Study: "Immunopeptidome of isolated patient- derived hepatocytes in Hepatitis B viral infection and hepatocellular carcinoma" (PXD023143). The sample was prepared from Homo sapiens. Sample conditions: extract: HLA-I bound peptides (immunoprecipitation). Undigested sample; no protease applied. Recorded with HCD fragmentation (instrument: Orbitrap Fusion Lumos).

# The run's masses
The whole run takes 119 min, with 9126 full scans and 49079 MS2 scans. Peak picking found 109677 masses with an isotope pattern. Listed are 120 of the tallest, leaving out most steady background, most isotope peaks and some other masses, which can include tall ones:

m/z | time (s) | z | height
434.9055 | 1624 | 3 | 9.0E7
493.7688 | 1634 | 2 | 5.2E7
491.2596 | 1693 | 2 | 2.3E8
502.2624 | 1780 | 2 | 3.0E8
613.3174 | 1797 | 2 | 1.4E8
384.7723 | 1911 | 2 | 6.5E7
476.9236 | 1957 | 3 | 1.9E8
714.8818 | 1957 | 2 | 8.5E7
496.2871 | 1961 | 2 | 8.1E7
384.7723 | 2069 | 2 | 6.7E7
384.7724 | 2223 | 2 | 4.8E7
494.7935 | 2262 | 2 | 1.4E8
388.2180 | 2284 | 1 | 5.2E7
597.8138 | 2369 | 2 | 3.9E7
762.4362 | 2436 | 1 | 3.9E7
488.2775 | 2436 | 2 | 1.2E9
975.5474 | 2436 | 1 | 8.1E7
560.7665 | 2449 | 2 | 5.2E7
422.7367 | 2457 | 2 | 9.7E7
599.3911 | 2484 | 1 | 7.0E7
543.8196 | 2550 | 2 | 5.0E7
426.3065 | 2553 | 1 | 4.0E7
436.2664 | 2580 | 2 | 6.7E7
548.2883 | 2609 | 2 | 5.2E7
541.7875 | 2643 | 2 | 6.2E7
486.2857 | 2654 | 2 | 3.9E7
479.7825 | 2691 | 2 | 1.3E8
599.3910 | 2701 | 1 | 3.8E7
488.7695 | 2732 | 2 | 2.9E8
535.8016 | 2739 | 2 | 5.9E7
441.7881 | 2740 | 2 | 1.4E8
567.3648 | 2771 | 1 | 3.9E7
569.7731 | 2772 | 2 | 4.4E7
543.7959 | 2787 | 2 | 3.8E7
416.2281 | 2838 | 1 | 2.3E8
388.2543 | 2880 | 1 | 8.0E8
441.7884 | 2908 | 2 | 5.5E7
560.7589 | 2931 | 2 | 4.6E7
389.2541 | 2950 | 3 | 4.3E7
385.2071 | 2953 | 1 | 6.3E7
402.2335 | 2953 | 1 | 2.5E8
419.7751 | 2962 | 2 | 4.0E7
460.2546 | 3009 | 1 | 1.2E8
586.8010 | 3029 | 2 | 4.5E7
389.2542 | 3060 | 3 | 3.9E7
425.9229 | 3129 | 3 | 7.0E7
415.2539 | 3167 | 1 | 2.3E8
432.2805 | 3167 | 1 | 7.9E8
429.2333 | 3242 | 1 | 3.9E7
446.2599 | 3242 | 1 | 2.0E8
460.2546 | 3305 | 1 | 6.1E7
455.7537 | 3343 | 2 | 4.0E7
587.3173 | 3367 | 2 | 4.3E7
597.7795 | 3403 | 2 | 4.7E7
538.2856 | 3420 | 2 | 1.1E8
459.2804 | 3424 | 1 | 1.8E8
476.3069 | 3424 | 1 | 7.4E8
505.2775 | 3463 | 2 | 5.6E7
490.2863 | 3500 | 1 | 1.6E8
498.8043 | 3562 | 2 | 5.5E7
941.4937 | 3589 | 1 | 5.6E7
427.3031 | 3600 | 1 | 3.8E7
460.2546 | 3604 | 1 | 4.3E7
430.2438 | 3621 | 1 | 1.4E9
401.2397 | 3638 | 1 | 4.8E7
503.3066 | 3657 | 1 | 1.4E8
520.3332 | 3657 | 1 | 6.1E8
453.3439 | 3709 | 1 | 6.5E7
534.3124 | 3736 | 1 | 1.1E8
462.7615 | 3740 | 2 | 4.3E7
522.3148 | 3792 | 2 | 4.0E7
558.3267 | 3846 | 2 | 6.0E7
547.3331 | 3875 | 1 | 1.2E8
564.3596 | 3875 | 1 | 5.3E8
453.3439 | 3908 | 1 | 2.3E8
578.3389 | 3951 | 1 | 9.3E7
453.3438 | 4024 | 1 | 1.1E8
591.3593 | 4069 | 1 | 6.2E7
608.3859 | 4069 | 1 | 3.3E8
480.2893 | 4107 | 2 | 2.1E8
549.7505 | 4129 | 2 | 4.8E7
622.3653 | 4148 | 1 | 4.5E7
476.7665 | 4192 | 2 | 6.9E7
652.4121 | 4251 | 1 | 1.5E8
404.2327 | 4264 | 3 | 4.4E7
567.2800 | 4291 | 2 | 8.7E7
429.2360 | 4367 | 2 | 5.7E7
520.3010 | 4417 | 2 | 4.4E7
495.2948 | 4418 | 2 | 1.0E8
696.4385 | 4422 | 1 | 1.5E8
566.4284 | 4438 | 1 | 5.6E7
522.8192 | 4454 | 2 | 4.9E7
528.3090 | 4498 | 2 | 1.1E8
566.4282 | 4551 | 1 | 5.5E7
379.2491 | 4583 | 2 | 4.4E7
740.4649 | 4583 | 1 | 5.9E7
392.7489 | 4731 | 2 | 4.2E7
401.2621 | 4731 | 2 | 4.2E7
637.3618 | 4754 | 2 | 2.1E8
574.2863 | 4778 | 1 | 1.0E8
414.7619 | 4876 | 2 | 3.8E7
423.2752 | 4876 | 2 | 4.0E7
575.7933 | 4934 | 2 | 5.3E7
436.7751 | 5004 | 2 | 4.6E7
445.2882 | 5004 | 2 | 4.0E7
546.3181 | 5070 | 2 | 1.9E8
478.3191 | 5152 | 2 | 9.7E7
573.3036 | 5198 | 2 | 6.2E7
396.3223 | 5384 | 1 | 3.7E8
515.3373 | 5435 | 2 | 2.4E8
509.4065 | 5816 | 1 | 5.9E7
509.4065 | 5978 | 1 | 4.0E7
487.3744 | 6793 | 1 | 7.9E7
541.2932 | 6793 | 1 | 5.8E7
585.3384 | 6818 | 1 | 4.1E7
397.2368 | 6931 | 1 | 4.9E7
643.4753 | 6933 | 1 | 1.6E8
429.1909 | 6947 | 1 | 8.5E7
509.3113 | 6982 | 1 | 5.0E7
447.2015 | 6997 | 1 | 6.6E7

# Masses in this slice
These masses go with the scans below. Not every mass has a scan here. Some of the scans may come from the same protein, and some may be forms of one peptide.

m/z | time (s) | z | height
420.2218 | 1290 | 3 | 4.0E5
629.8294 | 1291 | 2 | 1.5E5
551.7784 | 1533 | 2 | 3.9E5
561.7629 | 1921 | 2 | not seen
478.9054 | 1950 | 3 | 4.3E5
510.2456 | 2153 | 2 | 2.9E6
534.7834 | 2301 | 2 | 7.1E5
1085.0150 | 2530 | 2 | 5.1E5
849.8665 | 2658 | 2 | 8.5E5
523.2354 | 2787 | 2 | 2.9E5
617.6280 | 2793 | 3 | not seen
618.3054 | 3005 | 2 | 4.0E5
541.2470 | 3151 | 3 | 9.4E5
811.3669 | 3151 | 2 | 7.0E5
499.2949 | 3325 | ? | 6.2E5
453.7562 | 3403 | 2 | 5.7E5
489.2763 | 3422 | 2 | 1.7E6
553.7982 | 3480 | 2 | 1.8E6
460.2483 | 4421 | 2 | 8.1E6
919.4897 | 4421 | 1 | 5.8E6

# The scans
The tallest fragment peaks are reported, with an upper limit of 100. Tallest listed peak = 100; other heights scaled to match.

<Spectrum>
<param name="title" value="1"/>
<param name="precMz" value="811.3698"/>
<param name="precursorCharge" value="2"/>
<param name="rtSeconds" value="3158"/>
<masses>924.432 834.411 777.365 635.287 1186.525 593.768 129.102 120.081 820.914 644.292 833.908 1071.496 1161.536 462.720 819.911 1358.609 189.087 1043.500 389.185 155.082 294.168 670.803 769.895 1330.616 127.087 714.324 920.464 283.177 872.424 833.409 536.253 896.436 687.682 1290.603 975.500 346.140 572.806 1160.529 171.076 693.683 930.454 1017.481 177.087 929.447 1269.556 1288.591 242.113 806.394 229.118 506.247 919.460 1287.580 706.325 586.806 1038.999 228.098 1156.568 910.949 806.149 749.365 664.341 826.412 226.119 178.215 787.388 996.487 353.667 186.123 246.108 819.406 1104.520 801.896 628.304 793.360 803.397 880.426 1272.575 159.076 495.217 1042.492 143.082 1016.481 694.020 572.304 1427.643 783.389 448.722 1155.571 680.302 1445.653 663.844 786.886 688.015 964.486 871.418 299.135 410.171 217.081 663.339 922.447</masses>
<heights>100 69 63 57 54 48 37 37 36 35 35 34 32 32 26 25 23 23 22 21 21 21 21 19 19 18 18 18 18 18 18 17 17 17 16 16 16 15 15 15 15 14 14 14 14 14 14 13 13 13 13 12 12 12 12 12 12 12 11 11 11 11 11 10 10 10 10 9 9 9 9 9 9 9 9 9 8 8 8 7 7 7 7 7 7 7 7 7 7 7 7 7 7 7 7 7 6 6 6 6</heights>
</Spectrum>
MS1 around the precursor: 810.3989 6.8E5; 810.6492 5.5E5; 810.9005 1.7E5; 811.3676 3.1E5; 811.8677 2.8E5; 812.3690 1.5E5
Labelled peaks:
177.087 y2
294.168 b2
506.247 b4
635.287 b5
706.325 b6
777.365 b7
389.185 b7(2+)
924.432 b8
462.720 b8(2+)
1071.496 b9
536.253 b9(2+)
1186.525 b10
593.768 b10(2+)
1287.580 b11
644.292 b11(2+)
1358.609 b12
1445.653 b13
159.076 y2-18
246.108 y3-18
1269.556 b11-18
670.803 b12-18(2+)
1427.643 b13-18
714.324 b13-18(2+)
749.365 a7
896.436 a8
1043.500 a9
1330.616 a12
410.171 int FFD
120.081 F immonium
1288.591 b11 iso1
Sequences that fit:
#1 RHPDEAAFFDTASTG, probability 99%

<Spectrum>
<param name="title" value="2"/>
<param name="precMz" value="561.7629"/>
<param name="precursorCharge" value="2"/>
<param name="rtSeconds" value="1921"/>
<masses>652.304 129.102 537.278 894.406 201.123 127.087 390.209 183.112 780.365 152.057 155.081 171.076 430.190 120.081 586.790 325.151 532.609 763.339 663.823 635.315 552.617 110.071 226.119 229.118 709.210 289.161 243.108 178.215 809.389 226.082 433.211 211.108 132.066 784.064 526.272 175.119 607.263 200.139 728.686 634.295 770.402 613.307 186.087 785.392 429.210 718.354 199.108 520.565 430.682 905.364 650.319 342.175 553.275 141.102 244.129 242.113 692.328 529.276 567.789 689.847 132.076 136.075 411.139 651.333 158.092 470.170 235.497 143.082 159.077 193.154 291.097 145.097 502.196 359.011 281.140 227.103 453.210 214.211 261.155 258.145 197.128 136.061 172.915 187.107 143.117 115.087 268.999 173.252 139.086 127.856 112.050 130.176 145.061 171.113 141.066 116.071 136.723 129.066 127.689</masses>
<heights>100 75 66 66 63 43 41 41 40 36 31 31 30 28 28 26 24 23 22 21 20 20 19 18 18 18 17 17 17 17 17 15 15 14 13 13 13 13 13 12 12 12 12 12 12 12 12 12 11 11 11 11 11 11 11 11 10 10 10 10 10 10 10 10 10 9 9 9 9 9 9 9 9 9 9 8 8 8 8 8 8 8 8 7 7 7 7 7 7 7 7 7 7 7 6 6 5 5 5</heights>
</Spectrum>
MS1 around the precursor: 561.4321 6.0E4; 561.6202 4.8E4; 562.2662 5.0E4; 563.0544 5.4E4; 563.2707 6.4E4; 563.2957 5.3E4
Labelled peaks:
175.119 y1
289.161 y2
390.209 y3
537.278 y4
652.304 y5
780.365 y6
894.406 y7
229.118 b2
158.092 y1-17
634.295 y5-18
763.339 y6-17
211.108 b2-18
325.151 b3-18
453.210 b4-18
201.123 a2
342.175 int VNQ
120.081 F immonium
Sequences that fit:
#1 EVNQDFTNR, probability 99%

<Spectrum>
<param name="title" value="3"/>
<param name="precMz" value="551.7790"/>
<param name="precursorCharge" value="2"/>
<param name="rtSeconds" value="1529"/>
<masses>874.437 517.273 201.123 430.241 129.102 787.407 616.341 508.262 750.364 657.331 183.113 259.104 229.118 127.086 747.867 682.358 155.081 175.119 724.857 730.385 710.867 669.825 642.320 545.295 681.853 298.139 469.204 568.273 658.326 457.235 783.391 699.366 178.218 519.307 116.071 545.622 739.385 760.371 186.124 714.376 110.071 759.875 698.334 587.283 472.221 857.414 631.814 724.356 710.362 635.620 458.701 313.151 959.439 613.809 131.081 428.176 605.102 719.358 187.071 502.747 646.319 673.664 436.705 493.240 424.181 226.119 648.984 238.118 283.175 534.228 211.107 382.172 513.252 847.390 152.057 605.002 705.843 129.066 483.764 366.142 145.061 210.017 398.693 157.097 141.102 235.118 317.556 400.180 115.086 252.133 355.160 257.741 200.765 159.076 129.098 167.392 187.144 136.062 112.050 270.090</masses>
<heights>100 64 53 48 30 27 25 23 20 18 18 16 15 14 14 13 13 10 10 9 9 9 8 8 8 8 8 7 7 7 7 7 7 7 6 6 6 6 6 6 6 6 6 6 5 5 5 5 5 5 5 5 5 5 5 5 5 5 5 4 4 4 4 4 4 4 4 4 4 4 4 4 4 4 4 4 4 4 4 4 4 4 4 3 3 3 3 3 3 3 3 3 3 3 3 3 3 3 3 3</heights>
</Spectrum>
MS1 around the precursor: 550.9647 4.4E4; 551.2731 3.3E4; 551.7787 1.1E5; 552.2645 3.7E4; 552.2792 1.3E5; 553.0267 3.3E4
Labelled peaks:
175.119 y1
430.241 y4
517.273 y5
616.341 y6
730.385 y7
787.407 y8
874.437 y9
229.118 b2
857.414 y9-17
211.107 b2-18
298.139 b3-18
355.160 b4-18
469.204 b5-18
568.273 b6-18
201.123 a2
127.086 int PG-28
131.081 int GT-28
145.061 int SG
155.081 int PG
159.076 int GT
259.104 int SGN
Sequences that fit:
#1 EVSGNVSPGTR, probability 99%

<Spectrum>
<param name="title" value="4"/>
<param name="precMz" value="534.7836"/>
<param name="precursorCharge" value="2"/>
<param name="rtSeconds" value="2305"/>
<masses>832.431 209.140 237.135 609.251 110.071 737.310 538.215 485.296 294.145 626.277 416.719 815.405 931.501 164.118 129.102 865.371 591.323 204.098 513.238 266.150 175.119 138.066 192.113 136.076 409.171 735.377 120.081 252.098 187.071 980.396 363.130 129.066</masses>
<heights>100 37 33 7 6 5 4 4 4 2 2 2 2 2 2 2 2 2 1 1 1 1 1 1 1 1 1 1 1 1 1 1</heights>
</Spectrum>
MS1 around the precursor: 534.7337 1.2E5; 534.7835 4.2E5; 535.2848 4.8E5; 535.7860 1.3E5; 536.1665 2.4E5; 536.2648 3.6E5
Labelled peaks:
175.119 y1
591.323 y5
735.377 y7
832.431 y8
416.719 y8(2+)
931.501 y9
237.135 b2
815.405 y8-17
209.140 a2
110.071 H immonium
120.081 F immonium
Sequences that fit:
#1 HVPGSPFTAR, probability 95%

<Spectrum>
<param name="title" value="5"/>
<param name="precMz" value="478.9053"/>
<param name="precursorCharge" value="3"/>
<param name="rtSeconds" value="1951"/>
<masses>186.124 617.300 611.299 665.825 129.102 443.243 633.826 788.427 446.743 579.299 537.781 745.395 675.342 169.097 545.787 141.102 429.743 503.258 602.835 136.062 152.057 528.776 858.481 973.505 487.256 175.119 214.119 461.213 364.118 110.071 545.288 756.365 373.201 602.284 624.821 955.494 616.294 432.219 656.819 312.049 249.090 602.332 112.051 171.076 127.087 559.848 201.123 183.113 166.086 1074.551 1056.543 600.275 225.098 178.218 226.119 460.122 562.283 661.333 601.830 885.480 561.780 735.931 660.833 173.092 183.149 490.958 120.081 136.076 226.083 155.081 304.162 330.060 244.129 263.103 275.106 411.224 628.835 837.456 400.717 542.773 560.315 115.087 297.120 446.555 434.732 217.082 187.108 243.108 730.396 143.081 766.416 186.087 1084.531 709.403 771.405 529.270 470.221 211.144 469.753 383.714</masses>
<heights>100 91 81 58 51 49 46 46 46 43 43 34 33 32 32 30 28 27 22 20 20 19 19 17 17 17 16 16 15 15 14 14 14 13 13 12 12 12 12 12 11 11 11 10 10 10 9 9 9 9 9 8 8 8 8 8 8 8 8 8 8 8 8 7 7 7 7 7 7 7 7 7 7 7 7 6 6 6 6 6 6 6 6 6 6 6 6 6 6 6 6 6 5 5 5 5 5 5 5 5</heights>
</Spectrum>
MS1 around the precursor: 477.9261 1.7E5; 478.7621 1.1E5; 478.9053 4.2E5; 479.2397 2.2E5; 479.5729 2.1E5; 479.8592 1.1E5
Labelled peaks:
175.119 y1
304.162 y2
432.219 y3
503.258 y4
617.300 y5
745.395 y6
373.201 y6(2+)
858.481 y7
429.743 y7(2+)
973.505 y8
487.256 y8(2+)
1074.551 y9
537.781 y9(2+)
611.299 y10(2+)
660.833 y11(2+)
214.119 b2
600.275 y5-17
955.494 y8-18
1056.543 y9-18
528.776 y9-18(2+)
529.270 y9-17(2+)
579.299 y10-64(2+)
628.835 y11-64(2+)
186.124 a2
364.118 int M[+15.9949]TD
661.333 y11(2+) iso1
Sequences that fit:
#1 NVM[+15.9949]TDLKNAQER, probability 99%
Likely co-fragmented peptide: APIDRVGQT (2+, m/z 478.76): b2 169.097, y5 560.315, y6 675.342, b7 709.403, y7 788.427, b8 837.456, y8 885.480

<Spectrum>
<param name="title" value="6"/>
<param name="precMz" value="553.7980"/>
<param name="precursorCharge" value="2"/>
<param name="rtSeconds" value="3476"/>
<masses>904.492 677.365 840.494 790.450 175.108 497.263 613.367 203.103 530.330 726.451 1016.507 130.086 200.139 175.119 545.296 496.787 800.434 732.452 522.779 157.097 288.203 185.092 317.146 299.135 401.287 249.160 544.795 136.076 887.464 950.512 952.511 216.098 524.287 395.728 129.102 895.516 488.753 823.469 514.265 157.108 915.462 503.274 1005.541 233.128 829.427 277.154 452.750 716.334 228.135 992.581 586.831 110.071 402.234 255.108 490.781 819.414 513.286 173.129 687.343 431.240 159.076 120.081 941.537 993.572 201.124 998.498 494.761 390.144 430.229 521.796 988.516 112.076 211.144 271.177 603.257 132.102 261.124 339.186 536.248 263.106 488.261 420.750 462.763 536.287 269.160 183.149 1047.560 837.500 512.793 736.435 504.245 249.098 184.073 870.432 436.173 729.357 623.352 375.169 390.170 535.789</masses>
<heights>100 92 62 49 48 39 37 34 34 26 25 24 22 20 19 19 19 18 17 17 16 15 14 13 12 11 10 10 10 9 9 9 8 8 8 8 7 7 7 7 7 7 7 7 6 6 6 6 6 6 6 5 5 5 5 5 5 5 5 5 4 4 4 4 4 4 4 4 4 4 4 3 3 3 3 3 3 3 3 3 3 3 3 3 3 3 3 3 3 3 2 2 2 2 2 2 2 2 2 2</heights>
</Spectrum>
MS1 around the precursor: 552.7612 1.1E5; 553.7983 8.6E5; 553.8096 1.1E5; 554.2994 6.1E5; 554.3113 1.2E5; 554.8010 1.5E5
Labelled peaks:
175.119 y1
288.203 y2
401.287 y3
530.330 y4
677.365 y5
339.186 y5(2+)
790.450 y6
395.728 y6(2+)
904.492 y7
452.750 y7(2+)
1005.541 y8
503.274 y8(2+)
203.103 b2
317.146 b3
430.229 b4
157.108 y1-18
271.177 y2-17
613.367 y5-64
726.451 y6-64
840.494 y7-64
887.464 y7-17
420.750 y7-64(2+)
941.537 y8-64
988.516 y8-17
494.761 y8-17(2+)
185.092 b2-18
299.135 b3-18
175.108 a2
402.234 a4
521.796 precursor-64(2+)
544.795 precursor-18(2+)
200.139 int NI-28
216.098 int TN
228.135 int NI
261.124 int IM[+15.9949]
375.169 int NIM[+15.9949]
390.170 int IM[+15.9949]E
Sequences that fit:
#1 TTNIM[+15.9949]EILR, probability 99%

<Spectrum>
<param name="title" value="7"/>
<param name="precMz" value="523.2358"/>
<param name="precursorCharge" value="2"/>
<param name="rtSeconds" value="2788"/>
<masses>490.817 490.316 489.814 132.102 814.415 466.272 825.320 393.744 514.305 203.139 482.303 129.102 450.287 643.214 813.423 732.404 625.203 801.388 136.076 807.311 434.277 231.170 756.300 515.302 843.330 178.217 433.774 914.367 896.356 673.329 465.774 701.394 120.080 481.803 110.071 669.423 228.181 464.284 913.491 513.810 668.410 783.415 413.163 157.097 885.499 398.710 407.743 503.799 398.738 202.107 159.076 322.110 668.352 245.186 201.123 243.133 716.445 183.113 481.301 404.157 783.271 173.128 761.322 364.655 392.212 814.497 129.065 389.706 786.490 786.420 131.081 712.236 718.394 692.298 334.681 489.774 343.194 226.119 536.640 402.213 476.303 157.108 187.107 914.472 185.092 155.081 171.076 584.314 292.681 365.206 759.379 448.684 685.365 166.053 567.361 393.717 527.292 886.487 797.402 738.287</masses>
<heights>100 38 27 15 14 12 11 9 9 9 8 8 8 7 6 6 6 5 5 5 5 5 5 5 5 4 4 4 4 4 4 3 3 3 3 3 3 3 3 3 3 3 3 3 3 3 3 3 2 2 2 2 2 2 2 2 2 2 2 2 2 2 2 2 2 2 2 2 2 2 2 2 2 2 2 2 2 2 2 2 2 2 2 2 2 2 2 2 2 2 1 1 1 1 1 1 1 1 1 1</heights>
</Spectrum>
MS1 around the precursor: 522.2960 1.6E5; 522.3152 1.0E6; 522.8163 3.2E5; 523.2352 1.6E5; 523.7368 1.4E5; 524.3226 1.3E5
Labelled peaks:
132.102 y1
203.139 y2
643.214 b5
322.110 b5(2+)
756.300 b6
843.330 b7
914.367 b8
625.203 b5-18
692.298 b6-64
738.287 b6-18
825.320 b7-18
413.163 b7-18(2+)
896.356 b8-18
448.684 b8-18(2+)
110.071 H immonium
Sequences that fit:
#1 EHM[+15.9949]NDLSAL, probability 99%

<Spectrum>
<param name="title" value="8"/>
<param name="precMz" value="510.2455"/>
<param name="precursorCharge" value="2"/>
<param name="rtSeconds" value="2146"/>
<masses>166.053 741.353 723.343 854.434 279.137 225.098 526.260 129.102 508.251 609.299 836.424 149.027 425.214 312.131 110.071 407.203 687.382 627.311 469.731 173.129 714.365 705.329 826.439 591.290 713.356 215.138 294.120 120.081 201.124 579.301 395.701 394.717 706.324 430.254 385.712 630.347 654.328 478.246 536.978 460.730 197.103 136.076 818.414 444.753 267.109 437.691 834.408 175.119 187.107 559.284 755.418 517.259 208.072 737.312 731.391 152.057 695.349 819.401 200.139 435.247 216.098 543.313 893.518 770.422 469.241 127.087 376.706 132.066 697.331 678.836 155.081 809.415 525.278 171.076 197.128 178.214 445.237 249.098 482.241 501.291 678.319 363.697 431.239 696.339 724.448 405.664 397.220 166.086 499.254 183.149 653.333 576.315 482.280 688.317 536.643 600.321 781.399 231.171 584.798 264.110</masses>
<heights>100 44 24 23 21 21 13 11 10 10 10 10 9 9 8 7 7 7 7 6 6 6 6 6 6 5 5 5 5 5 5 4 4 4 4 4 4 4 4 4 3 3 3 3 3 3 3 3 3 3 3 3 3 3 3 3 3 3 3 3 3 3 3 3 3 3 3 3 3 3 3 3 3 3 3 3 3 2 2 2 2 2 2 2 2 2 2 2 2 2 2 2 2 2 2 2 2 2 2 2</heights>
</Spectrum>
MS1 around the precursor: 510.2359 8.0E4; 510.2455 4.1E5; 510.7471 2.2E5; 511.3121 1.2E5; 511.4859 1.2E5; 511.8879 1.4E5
Labelled peaks:
166.053 y1
279.137 y2
225.098 b2
312.131 b3
425.214 b4
526.260 b5
627.311 b6
741.353 b7
854.434 b8
215.138 y2-64
731.391 y7-64
294.120 b3-18
407.203 b4-18
508.251 b5-18
609.299 b6-18
723.343 b7-18
836.424 b8-18
197.103 a2
397.220 a4
713.356 a7
826.439 a8
478.246 precursor-64(2+)
173.129 int SL-28
201.124 int SL
216.098 int TN
110.071 H immonium
Sequences that fit:
#1 SHSLTTNIM[+15.9949], probability 99%

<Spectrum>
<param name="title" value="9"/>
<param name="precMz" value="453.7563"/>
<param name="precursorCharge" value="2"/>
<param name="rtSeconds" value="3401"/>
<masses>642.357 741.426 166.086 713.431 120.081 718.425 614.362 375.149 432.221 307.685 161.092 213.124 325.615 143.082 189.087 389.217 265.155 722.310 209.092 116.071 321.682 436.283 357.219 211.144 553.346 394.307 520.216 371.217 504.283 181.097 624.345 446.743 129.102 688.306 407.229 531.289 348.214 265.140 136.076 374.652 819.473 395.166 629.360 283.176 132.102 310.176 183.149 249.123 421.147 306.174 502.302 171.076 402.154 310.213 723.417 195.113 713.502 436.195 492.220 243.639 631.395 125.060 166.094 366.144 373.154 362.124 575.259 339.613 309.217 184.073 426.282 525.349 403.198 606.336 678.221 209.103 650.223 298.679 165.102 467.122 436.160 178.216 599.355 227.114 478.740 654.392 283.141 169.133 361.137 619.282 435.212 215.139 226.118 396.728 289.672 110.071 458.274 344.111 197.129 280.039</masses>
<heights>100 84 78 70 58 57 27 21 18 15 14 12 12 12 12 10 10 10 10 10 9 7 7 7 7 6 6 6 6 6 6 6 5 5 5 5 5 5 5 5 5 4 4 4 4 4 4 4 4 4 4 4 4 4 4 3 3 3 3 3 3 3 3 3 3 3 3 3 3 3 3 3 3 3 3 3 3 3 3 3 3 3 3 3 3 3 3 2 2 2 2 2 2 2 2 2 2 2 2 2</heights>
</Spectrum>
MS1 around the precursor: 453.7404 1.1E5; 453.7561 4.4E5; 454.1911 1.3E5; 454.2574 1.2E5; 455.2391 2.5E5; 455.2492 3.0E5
Labelled peaks:
166.086 y1
265.155 y2
631.395 y5
718.425 y6
819.473 y7
189.087 b2
432.221 b4
265.140 b5(2+)
642.357 b6
321.682 b6(2+)
741.426 b7
371.217 b7(2+)
614.362 y5-17
307.685 y5-17(2+)
171.076 b2-18
624.345 b6-18
723.417 b7-18
161.092 a2
713.431 a7
183.149 int PL-28
211.144 int PL
310.213 int PLV
120.081 F immonium
Sequences that fit:
#1 STSRPLVF, probability 99%

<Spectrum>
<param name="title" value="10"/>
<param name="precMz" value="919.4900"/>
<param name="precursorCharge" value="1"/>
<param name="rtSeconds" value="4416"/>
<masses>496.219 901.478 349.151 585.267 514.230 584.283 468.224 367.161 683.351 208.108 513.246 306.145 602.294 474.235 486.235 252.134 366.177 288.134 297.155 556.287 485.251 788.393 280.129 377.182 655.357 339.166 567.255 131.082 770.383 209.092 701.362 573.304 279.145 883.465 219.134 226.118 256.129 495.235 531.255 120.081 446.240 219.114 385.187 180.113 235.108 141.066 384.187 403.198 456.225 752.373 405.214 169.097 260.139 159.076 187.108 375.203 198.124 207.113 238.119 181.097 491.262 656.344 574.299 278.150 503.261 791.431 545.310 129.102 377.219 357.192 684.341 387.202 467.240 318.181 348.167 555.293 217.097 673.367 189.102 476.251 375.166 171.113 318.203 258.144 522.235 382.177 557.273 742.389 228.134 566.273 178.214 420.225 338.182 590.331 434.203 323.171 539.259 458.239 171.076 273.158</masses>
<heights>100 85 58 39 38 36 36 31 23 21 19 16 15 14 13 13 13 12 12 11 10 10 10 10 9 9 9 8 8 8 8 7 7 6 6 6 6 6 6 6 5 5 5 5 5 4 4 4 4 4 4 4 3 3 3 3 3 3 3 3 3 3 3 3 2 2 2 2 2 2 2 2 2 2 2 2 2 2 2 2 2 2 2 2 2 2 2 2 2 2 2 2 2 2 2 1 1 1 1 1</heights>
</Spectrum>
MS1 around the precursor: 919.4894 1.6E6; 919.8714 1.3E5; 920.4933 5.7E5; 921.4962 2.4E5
Labelled peaks:
219.134 y2
318.203 y3
791.431 y8
226.118 b2
297.155 b3
384.187 b4
531.255 b5
602.294 b6
701.362 b7
788.393 b8
366.177 b4-18
367.161 b4-17
513.246 b5-18
514.230 b5-17
584.283 b6-18
585.267 b6-17
683.351 b7-18
684.341 b7-17
770.383 b8-18
198.124 a2
503.261 a5
574.299 a6
673.367 a7
901.478 precursor-18
131.082 int AS-28
141.066 int AS-18
159.076 int AS
169.097 int PA
171.113 int AV
187.108 int VS
207.113 int SF-28
217.097 int SF-18
219.114 int FA
235.108 int SF
238.119 int PAS-18
256.129 int PAS
258.144 int AVS
288.134 int ASF-18
306.145 int ASF
318.181 int FAV
377.182 int ASFA
403.198 int PASF
405.214 int SFAV
474.235 int PASFA
573.304 int PASFAV
120.081 F immonium
Sequences that fit:
#1 QPASFAVSL, probability 99%

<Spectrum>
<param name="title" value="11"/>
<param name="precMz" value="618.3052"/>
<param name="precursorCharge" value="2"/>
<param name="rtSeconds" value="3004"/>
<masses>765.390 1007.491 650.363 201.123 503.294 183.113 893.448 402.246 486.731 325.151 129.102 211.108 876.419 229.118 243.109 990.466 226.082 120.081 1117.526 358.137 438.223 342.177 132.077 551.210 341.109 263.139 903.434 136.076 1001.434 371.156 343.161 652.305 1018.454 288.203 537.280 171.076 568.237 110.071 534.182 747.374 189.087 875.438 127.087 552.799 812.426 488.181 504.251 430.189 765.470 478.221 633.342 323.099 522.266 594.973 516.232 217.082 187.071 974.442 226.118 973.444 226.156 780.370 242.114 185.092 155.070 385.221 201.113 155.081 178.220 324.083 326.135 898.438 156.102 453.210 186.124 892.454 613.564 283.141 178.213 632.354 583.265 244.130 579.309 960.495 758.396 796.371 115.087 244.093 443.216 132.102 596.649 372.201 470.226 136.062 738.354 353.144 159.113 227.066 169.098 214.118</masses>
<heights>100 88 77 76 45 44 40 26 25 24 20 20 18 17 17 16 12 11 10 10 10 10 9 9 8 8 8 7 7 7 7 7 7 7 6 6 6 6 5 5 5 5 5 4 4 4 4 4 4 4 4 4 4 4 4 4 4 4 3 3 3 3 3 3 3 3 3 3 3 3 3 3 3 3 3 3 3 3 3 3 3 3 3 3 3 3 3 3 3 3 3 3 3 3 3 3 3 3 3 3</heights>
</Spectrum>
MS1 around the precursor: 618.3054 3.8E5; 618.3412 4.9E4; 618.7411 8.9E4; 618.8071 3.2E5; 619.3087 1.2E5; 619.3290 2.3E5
Compared with scan 2, this peptide measures about 113.08 Da heavier. The peaks in common include scan 2's b2. Shifted by that mass: scan 2's y1 to 288.203 (y2 here), y2 to 402.246 (y3 here), y3 to 503.294 (y4 here), y4 to 650.363 (y5 here), y5 to 765.390 (y6 here).
Labelled peaks:
132.102 y1
288.203 y2
402.246 y3
503.294 y4
650.363 y5
765.390 y6
893.448 y7
1007.491 y8
504.251 y8(2+)
229.118 b2
343.161 b3
385.221 y3-17
632.354 y5-18
633.342 y5-17
747.374 y6-18
875.438 y7-18
876.419 y7-17
438.223 y7-18(2+)
990.466 y8-17
211.108 b2-18
325.151 b3-18
326.135 b3-17
453.210 b4-18
568.237 b5-18
201.123 a2
186.124 int VN-28
214.118 int VN
243.109 int NQ
244.093 int QD
342.177 int VNQ
358.137 int NQD
372.201 int TNR
120.081 F immonium
Sequences that fit:
#1 EVNQDFTNRI, probability 99%

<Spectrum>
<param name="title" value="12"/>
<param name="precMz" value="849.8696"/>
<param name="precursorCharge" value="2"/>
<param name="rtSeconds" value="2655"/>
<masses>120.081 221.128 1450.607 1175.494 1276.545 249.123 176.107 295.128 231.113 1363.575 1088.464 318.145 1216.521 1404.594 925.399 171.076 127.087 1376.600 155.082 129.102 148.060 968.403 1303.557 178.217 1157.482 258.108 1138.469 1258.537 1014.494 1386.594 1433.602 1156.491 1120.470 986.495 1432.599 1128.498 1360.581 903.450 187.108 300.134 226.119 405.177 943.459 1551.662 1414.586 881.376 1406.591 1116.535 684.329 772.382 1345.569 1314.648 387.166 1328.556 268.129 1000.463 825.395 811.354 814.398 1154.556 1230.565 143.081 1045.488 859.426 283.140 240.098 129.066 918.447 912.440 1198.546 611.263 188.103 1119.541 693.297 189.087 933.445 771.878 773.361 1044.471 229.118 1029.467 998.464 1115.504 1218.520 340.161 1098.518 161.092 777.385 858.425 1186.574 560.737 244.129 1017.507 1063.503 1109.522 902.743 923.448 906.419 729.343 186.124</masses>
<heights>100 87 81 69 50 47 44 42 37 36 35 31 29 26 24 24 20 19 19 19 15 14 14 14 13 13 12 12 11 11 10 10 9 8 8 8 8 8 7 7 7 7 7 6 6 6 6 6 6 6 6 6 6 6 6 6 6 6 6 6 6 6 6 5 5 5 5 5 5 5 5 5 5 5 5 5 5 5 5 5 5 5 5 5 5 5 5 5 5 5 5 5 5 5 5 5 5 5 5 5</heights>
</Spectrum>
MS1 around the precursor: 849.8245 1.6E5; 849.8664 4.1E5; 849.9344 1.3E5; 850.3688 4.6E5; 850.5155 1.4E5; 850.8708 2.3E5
Labelled peaks:
148.060 y1
295.128 y2
811.354 y7
925.399 y8
1088.464 y9
1175.494 y10
1276.545 y11
1363.575 y12
1450.607 y13
249.123 b2
611.263 b6
1044.471 b9
1216.521 b11
1303.557 b12
1404.594 b13
1551.662 b14
1157.482 y10-18
1258.537 y11-18
1345.569 y12-18
1432.599 y13-18
231.113 b2-18
318.145 b3-18
405.177 b4-18
1386.594 b13-18
221.128 a2
1376.600 a13
161.092 int TS-28
171.076 int TS-18
189.087 int TS
120.081 F immonium
1433.602 y13-18 iso1
Sequences that fit:
#1 FTSSTSYNRGDSTFE, probability 99%

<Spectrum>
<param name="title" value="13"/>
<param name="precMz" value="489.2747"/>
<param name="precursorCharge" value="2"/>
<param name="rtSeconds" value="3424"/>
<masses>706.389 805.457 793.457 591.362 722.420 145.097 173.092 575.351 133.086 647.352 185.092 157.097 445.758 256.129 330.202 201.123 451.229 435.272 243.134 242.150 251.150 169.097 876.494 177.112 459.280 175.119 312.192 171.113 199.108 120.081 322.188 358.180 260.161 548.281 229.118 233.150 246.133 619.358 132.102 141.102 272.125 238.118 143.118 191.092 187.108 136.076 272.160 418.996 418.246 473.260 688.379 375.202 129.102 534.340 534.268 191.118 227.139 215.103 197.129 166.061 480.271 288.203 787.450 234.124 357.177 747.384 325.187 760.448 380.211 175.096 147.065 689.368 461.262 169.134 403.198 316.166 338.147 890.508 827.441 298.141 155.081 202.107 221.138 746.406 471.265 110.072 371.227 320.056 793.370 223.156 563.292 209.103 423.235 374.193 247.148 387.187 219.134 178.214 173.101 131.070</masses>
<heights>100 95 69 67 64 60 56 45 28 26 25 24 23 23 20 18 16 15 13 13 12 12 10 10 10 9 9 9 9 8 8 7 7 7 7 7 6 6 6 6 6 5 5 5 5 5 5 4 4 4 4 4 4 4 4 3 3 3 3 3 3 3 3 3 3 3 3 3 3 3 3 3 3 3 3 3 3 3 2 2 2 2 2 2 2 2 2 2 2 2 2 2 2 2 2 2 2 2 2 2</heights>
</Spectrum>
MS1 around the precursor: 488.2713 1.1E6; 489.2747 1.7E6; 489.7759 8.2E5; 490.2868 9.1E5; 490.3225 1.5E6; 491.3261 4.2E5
Labelled peaks:
175.119 y1
288.203 y2
435.272 y3
534.340 y4
591.362 y5
706.389 y6
805.457 y7
876.494 y8
173.092 b2
272.160 b3
387.187 b4
418.246 y3-17
688.379 y6-18
689.368 y6-17
787.450 y7-18
155.081 b2-18
145.097 a2
480.271 precursor-18(2+)
272.125 int VDG
120.081 F immonium
Sequences that fit:
#1 TAVDGVFIR, probability 99%
Likely co-fragmented peptide: LHAEPVPTL (2+, m/z 488.78): y1 132.102, y2 233.150, b2 251.150, b3 322.188, y3 330.202, b4 451.229, b5 548.281, b6 647.352

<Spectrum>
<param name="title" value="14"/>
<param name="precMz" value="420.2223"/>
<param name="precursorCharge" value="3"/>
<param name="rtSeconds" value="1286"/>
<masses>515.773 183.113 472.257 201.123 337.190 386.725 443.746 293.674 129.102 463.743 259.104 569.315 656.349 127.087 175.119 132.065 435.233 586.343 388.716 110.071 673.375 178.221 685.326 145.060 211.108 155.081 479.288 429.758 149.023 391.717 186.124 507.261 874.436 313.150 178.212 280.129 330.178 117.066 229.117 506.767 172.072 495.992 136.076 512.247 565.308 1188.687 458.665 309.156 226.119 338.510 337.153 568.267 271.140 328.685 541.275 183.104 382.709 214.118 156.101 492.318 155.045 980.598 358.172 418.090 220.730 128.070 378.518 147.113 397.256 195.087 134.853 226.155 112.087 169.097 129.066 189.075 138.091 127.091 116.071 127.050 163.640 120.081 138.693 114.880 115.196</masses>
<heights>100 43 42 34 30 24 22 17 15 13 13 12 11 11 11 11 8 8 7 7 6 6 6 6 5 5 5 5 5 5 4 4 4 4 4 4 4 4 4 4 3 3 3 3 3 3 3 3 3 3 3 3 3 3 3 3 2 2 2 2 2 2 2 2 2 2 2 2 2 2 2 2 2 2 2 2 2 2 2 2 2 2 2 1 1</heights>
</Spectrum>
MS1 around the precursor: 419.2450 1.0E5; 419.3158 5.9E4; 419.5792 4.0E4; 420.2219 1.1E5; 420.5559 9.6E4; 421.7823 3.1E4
Compared with scan 3, this peptide measures about 156.10 Da heavier. The peaks in common include scan 3's b2 and y1. Moved by the same mass: that scan's y4 to 586.343 (y5 here), y5 to 673.375 (y6 here).
Labelled peaks:
175.119 y1
586.343 y5
293.674 y5(2+)
673.375 y6
337.190 y6(2+)
386.725 y7(2+)
443.746 y8(2+)
472.257 y9(2+)
515.773 y10(2+)
565.308 y11(2+)
229.117 b2
569.315 y5-17
656.349 y6-17
435.233 y8-17(2+)
463.743 y9-17(2+)
506.767 y10-18(2+)
507.261 y10-17(2+)
211.108 b2-18
568.267 b6-18
201.123 a2
117.066 int SG-28
127.050 int SG-18
127.087 int PG-28
145.060 int SG
155.081 int PG
172.072 int GN
186.124 int NV-28
214.118 int NV
259.104 int SGN
271.140 int GNV
358.172 int VSGN
112.087 R-17 immonium
Sequences that fit:
#1 EVSGNVSPGTRR, probability 99%

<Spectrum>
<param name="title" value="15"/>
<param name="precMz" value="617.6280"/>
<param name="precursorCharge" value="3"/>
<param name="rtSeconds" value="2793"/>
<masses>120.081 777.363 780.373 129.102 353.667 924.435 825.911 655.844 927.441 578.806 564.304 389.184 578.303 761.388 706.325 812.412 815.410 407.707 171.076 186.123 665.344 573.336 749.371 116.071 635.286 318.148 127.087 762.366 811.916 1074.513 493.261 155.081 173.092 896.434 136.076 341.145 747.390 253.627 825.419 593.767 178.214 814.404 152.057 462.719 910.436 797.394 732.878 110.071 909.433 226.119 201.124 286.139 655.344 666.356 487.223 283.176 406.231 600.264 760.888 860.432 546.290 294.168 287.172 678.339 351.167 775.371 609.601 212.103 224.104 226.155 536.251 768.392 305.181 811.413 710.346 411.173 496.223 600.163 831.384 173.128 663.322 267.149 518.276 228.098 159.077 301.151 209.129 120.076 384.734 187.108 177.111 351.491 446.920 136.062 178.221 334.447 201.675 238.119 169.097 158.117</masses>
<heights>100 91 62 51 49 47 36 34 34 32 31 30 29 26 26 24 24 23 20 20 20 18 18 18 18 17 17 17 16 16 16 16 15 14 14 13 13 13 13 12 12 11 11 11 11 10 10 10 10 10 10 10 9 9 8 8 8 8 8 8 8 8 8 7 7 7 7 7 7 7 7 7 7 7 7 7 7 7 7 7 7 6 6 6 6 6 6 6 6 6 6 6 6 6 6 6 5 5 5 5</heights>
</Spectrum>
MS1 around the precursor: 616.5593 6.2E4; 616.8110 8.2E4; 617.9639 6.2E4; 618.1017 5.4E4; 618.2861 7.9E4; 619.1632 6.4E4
Relative to scan 1, the neutral mass is about 229.14 Da heavier. The peaks in common include scan 1's b5, b6, b7, b7(2+), b8, b8(2+), b9(2+) and b10(2+). Moved by the same mass: scan 1's y2 to 406.231 (y4 here).
Labelled peaks:
305.181 y3
406.231 y4
493.261 y5
564.304 y6
665.344 y7
780.373 y8
927.441 y9
1074.513 y10
294.168 b2
253.627 b4(2+)
635.286 b5
318.148 b5(2+)
706.325 b6
353.667 b6(2+)
777.363 b7
389.184 b7(2+)
924.435 b8
462.719 b8(2+)
536.251 b9(2+)
593.767 b10(2+)
116.071 y2-17(2+)
287.172 y3-18
546.290 y6-18
762.366 y8-18
909.433 y9-18
187.108 b3-18(2+)
749.371 a7
896.434 a8
155.081 int TA-18
159.077 int AS
173.092 int TA
186.123 int GK
110.071 H immonium
120.081 F immonium
910.436 y9-18 iso1
Sequences that fit:
#1 RHPDEAAFFDTASTGKT, probability 99%

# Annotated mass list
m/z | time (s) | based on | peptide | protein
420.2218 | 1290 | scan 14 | EVSGNVSPGTRR | FGA
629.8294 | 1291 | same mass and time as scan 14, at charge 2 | EVSGNVSPGTRR | FGA
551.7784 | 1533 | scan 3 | EVSGNVSPGTR | FGA
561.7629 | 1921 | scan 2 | EVNQDFTNR | FGA
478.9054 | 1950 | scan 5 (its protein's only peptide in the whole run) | NVM[+15.9949]TDLKNAQER | TMEM18 (rests on one peptide)
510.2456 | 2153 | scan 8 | SHSLTTNIM[+15.9949] | FGA
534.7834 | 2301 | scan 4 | HVPGSPFTAR | FLNA
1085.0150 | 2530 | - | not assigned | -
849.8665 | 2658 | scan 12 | FTSSTSYNRGDSTFE | FGA
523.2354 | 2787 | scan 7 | EHM[+15.9949]NDLSAL | TBC1D8
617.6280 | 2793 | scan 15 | RHPDEAAFFDTASTGKT | FGA
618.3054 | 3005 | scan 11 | EVNQDFTNRI | FGA
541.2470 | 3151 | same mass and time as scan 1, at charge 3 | RHPDEAAFFDTASTG | FGA
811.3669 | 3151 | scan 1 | RHPDEAAFFDTASTG | FGA
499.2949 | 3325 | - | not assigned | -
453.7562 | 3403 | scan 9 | STSRPLVF | TBC1D8
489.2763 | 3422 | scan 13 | TAVDGVFIR | ITIH1
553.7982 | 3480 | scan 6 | TTNIM[+15.9949]EILR | FGA
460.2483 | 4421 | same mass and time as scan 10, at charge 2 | QPASFAVSL | FLNA
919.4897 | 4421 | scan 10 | QPASFAVSL | FLNA

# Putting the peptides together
- Scans 1, 2, 3, 6, 8, 11, 12, 14 and 15: 9 peptides of Fibrinogen alpha chain (FGA, P02671). These scans cover residues 76-85, 102-114, 415-426, 512-528 and 583-597 of its 866 residues.
- Scans 4 and 10: 2 peptides of Filamin-A (FLNA, P21333). These scans cover residues 1942-1951 and 2349-2357 of its 2647 residues.
- Scans 7 and 9: 2 peptides of TBC1 domain family member 8 (TBC1D8, O95759). These scans cover residues 652-660 and 946-953 of its 1140 residues.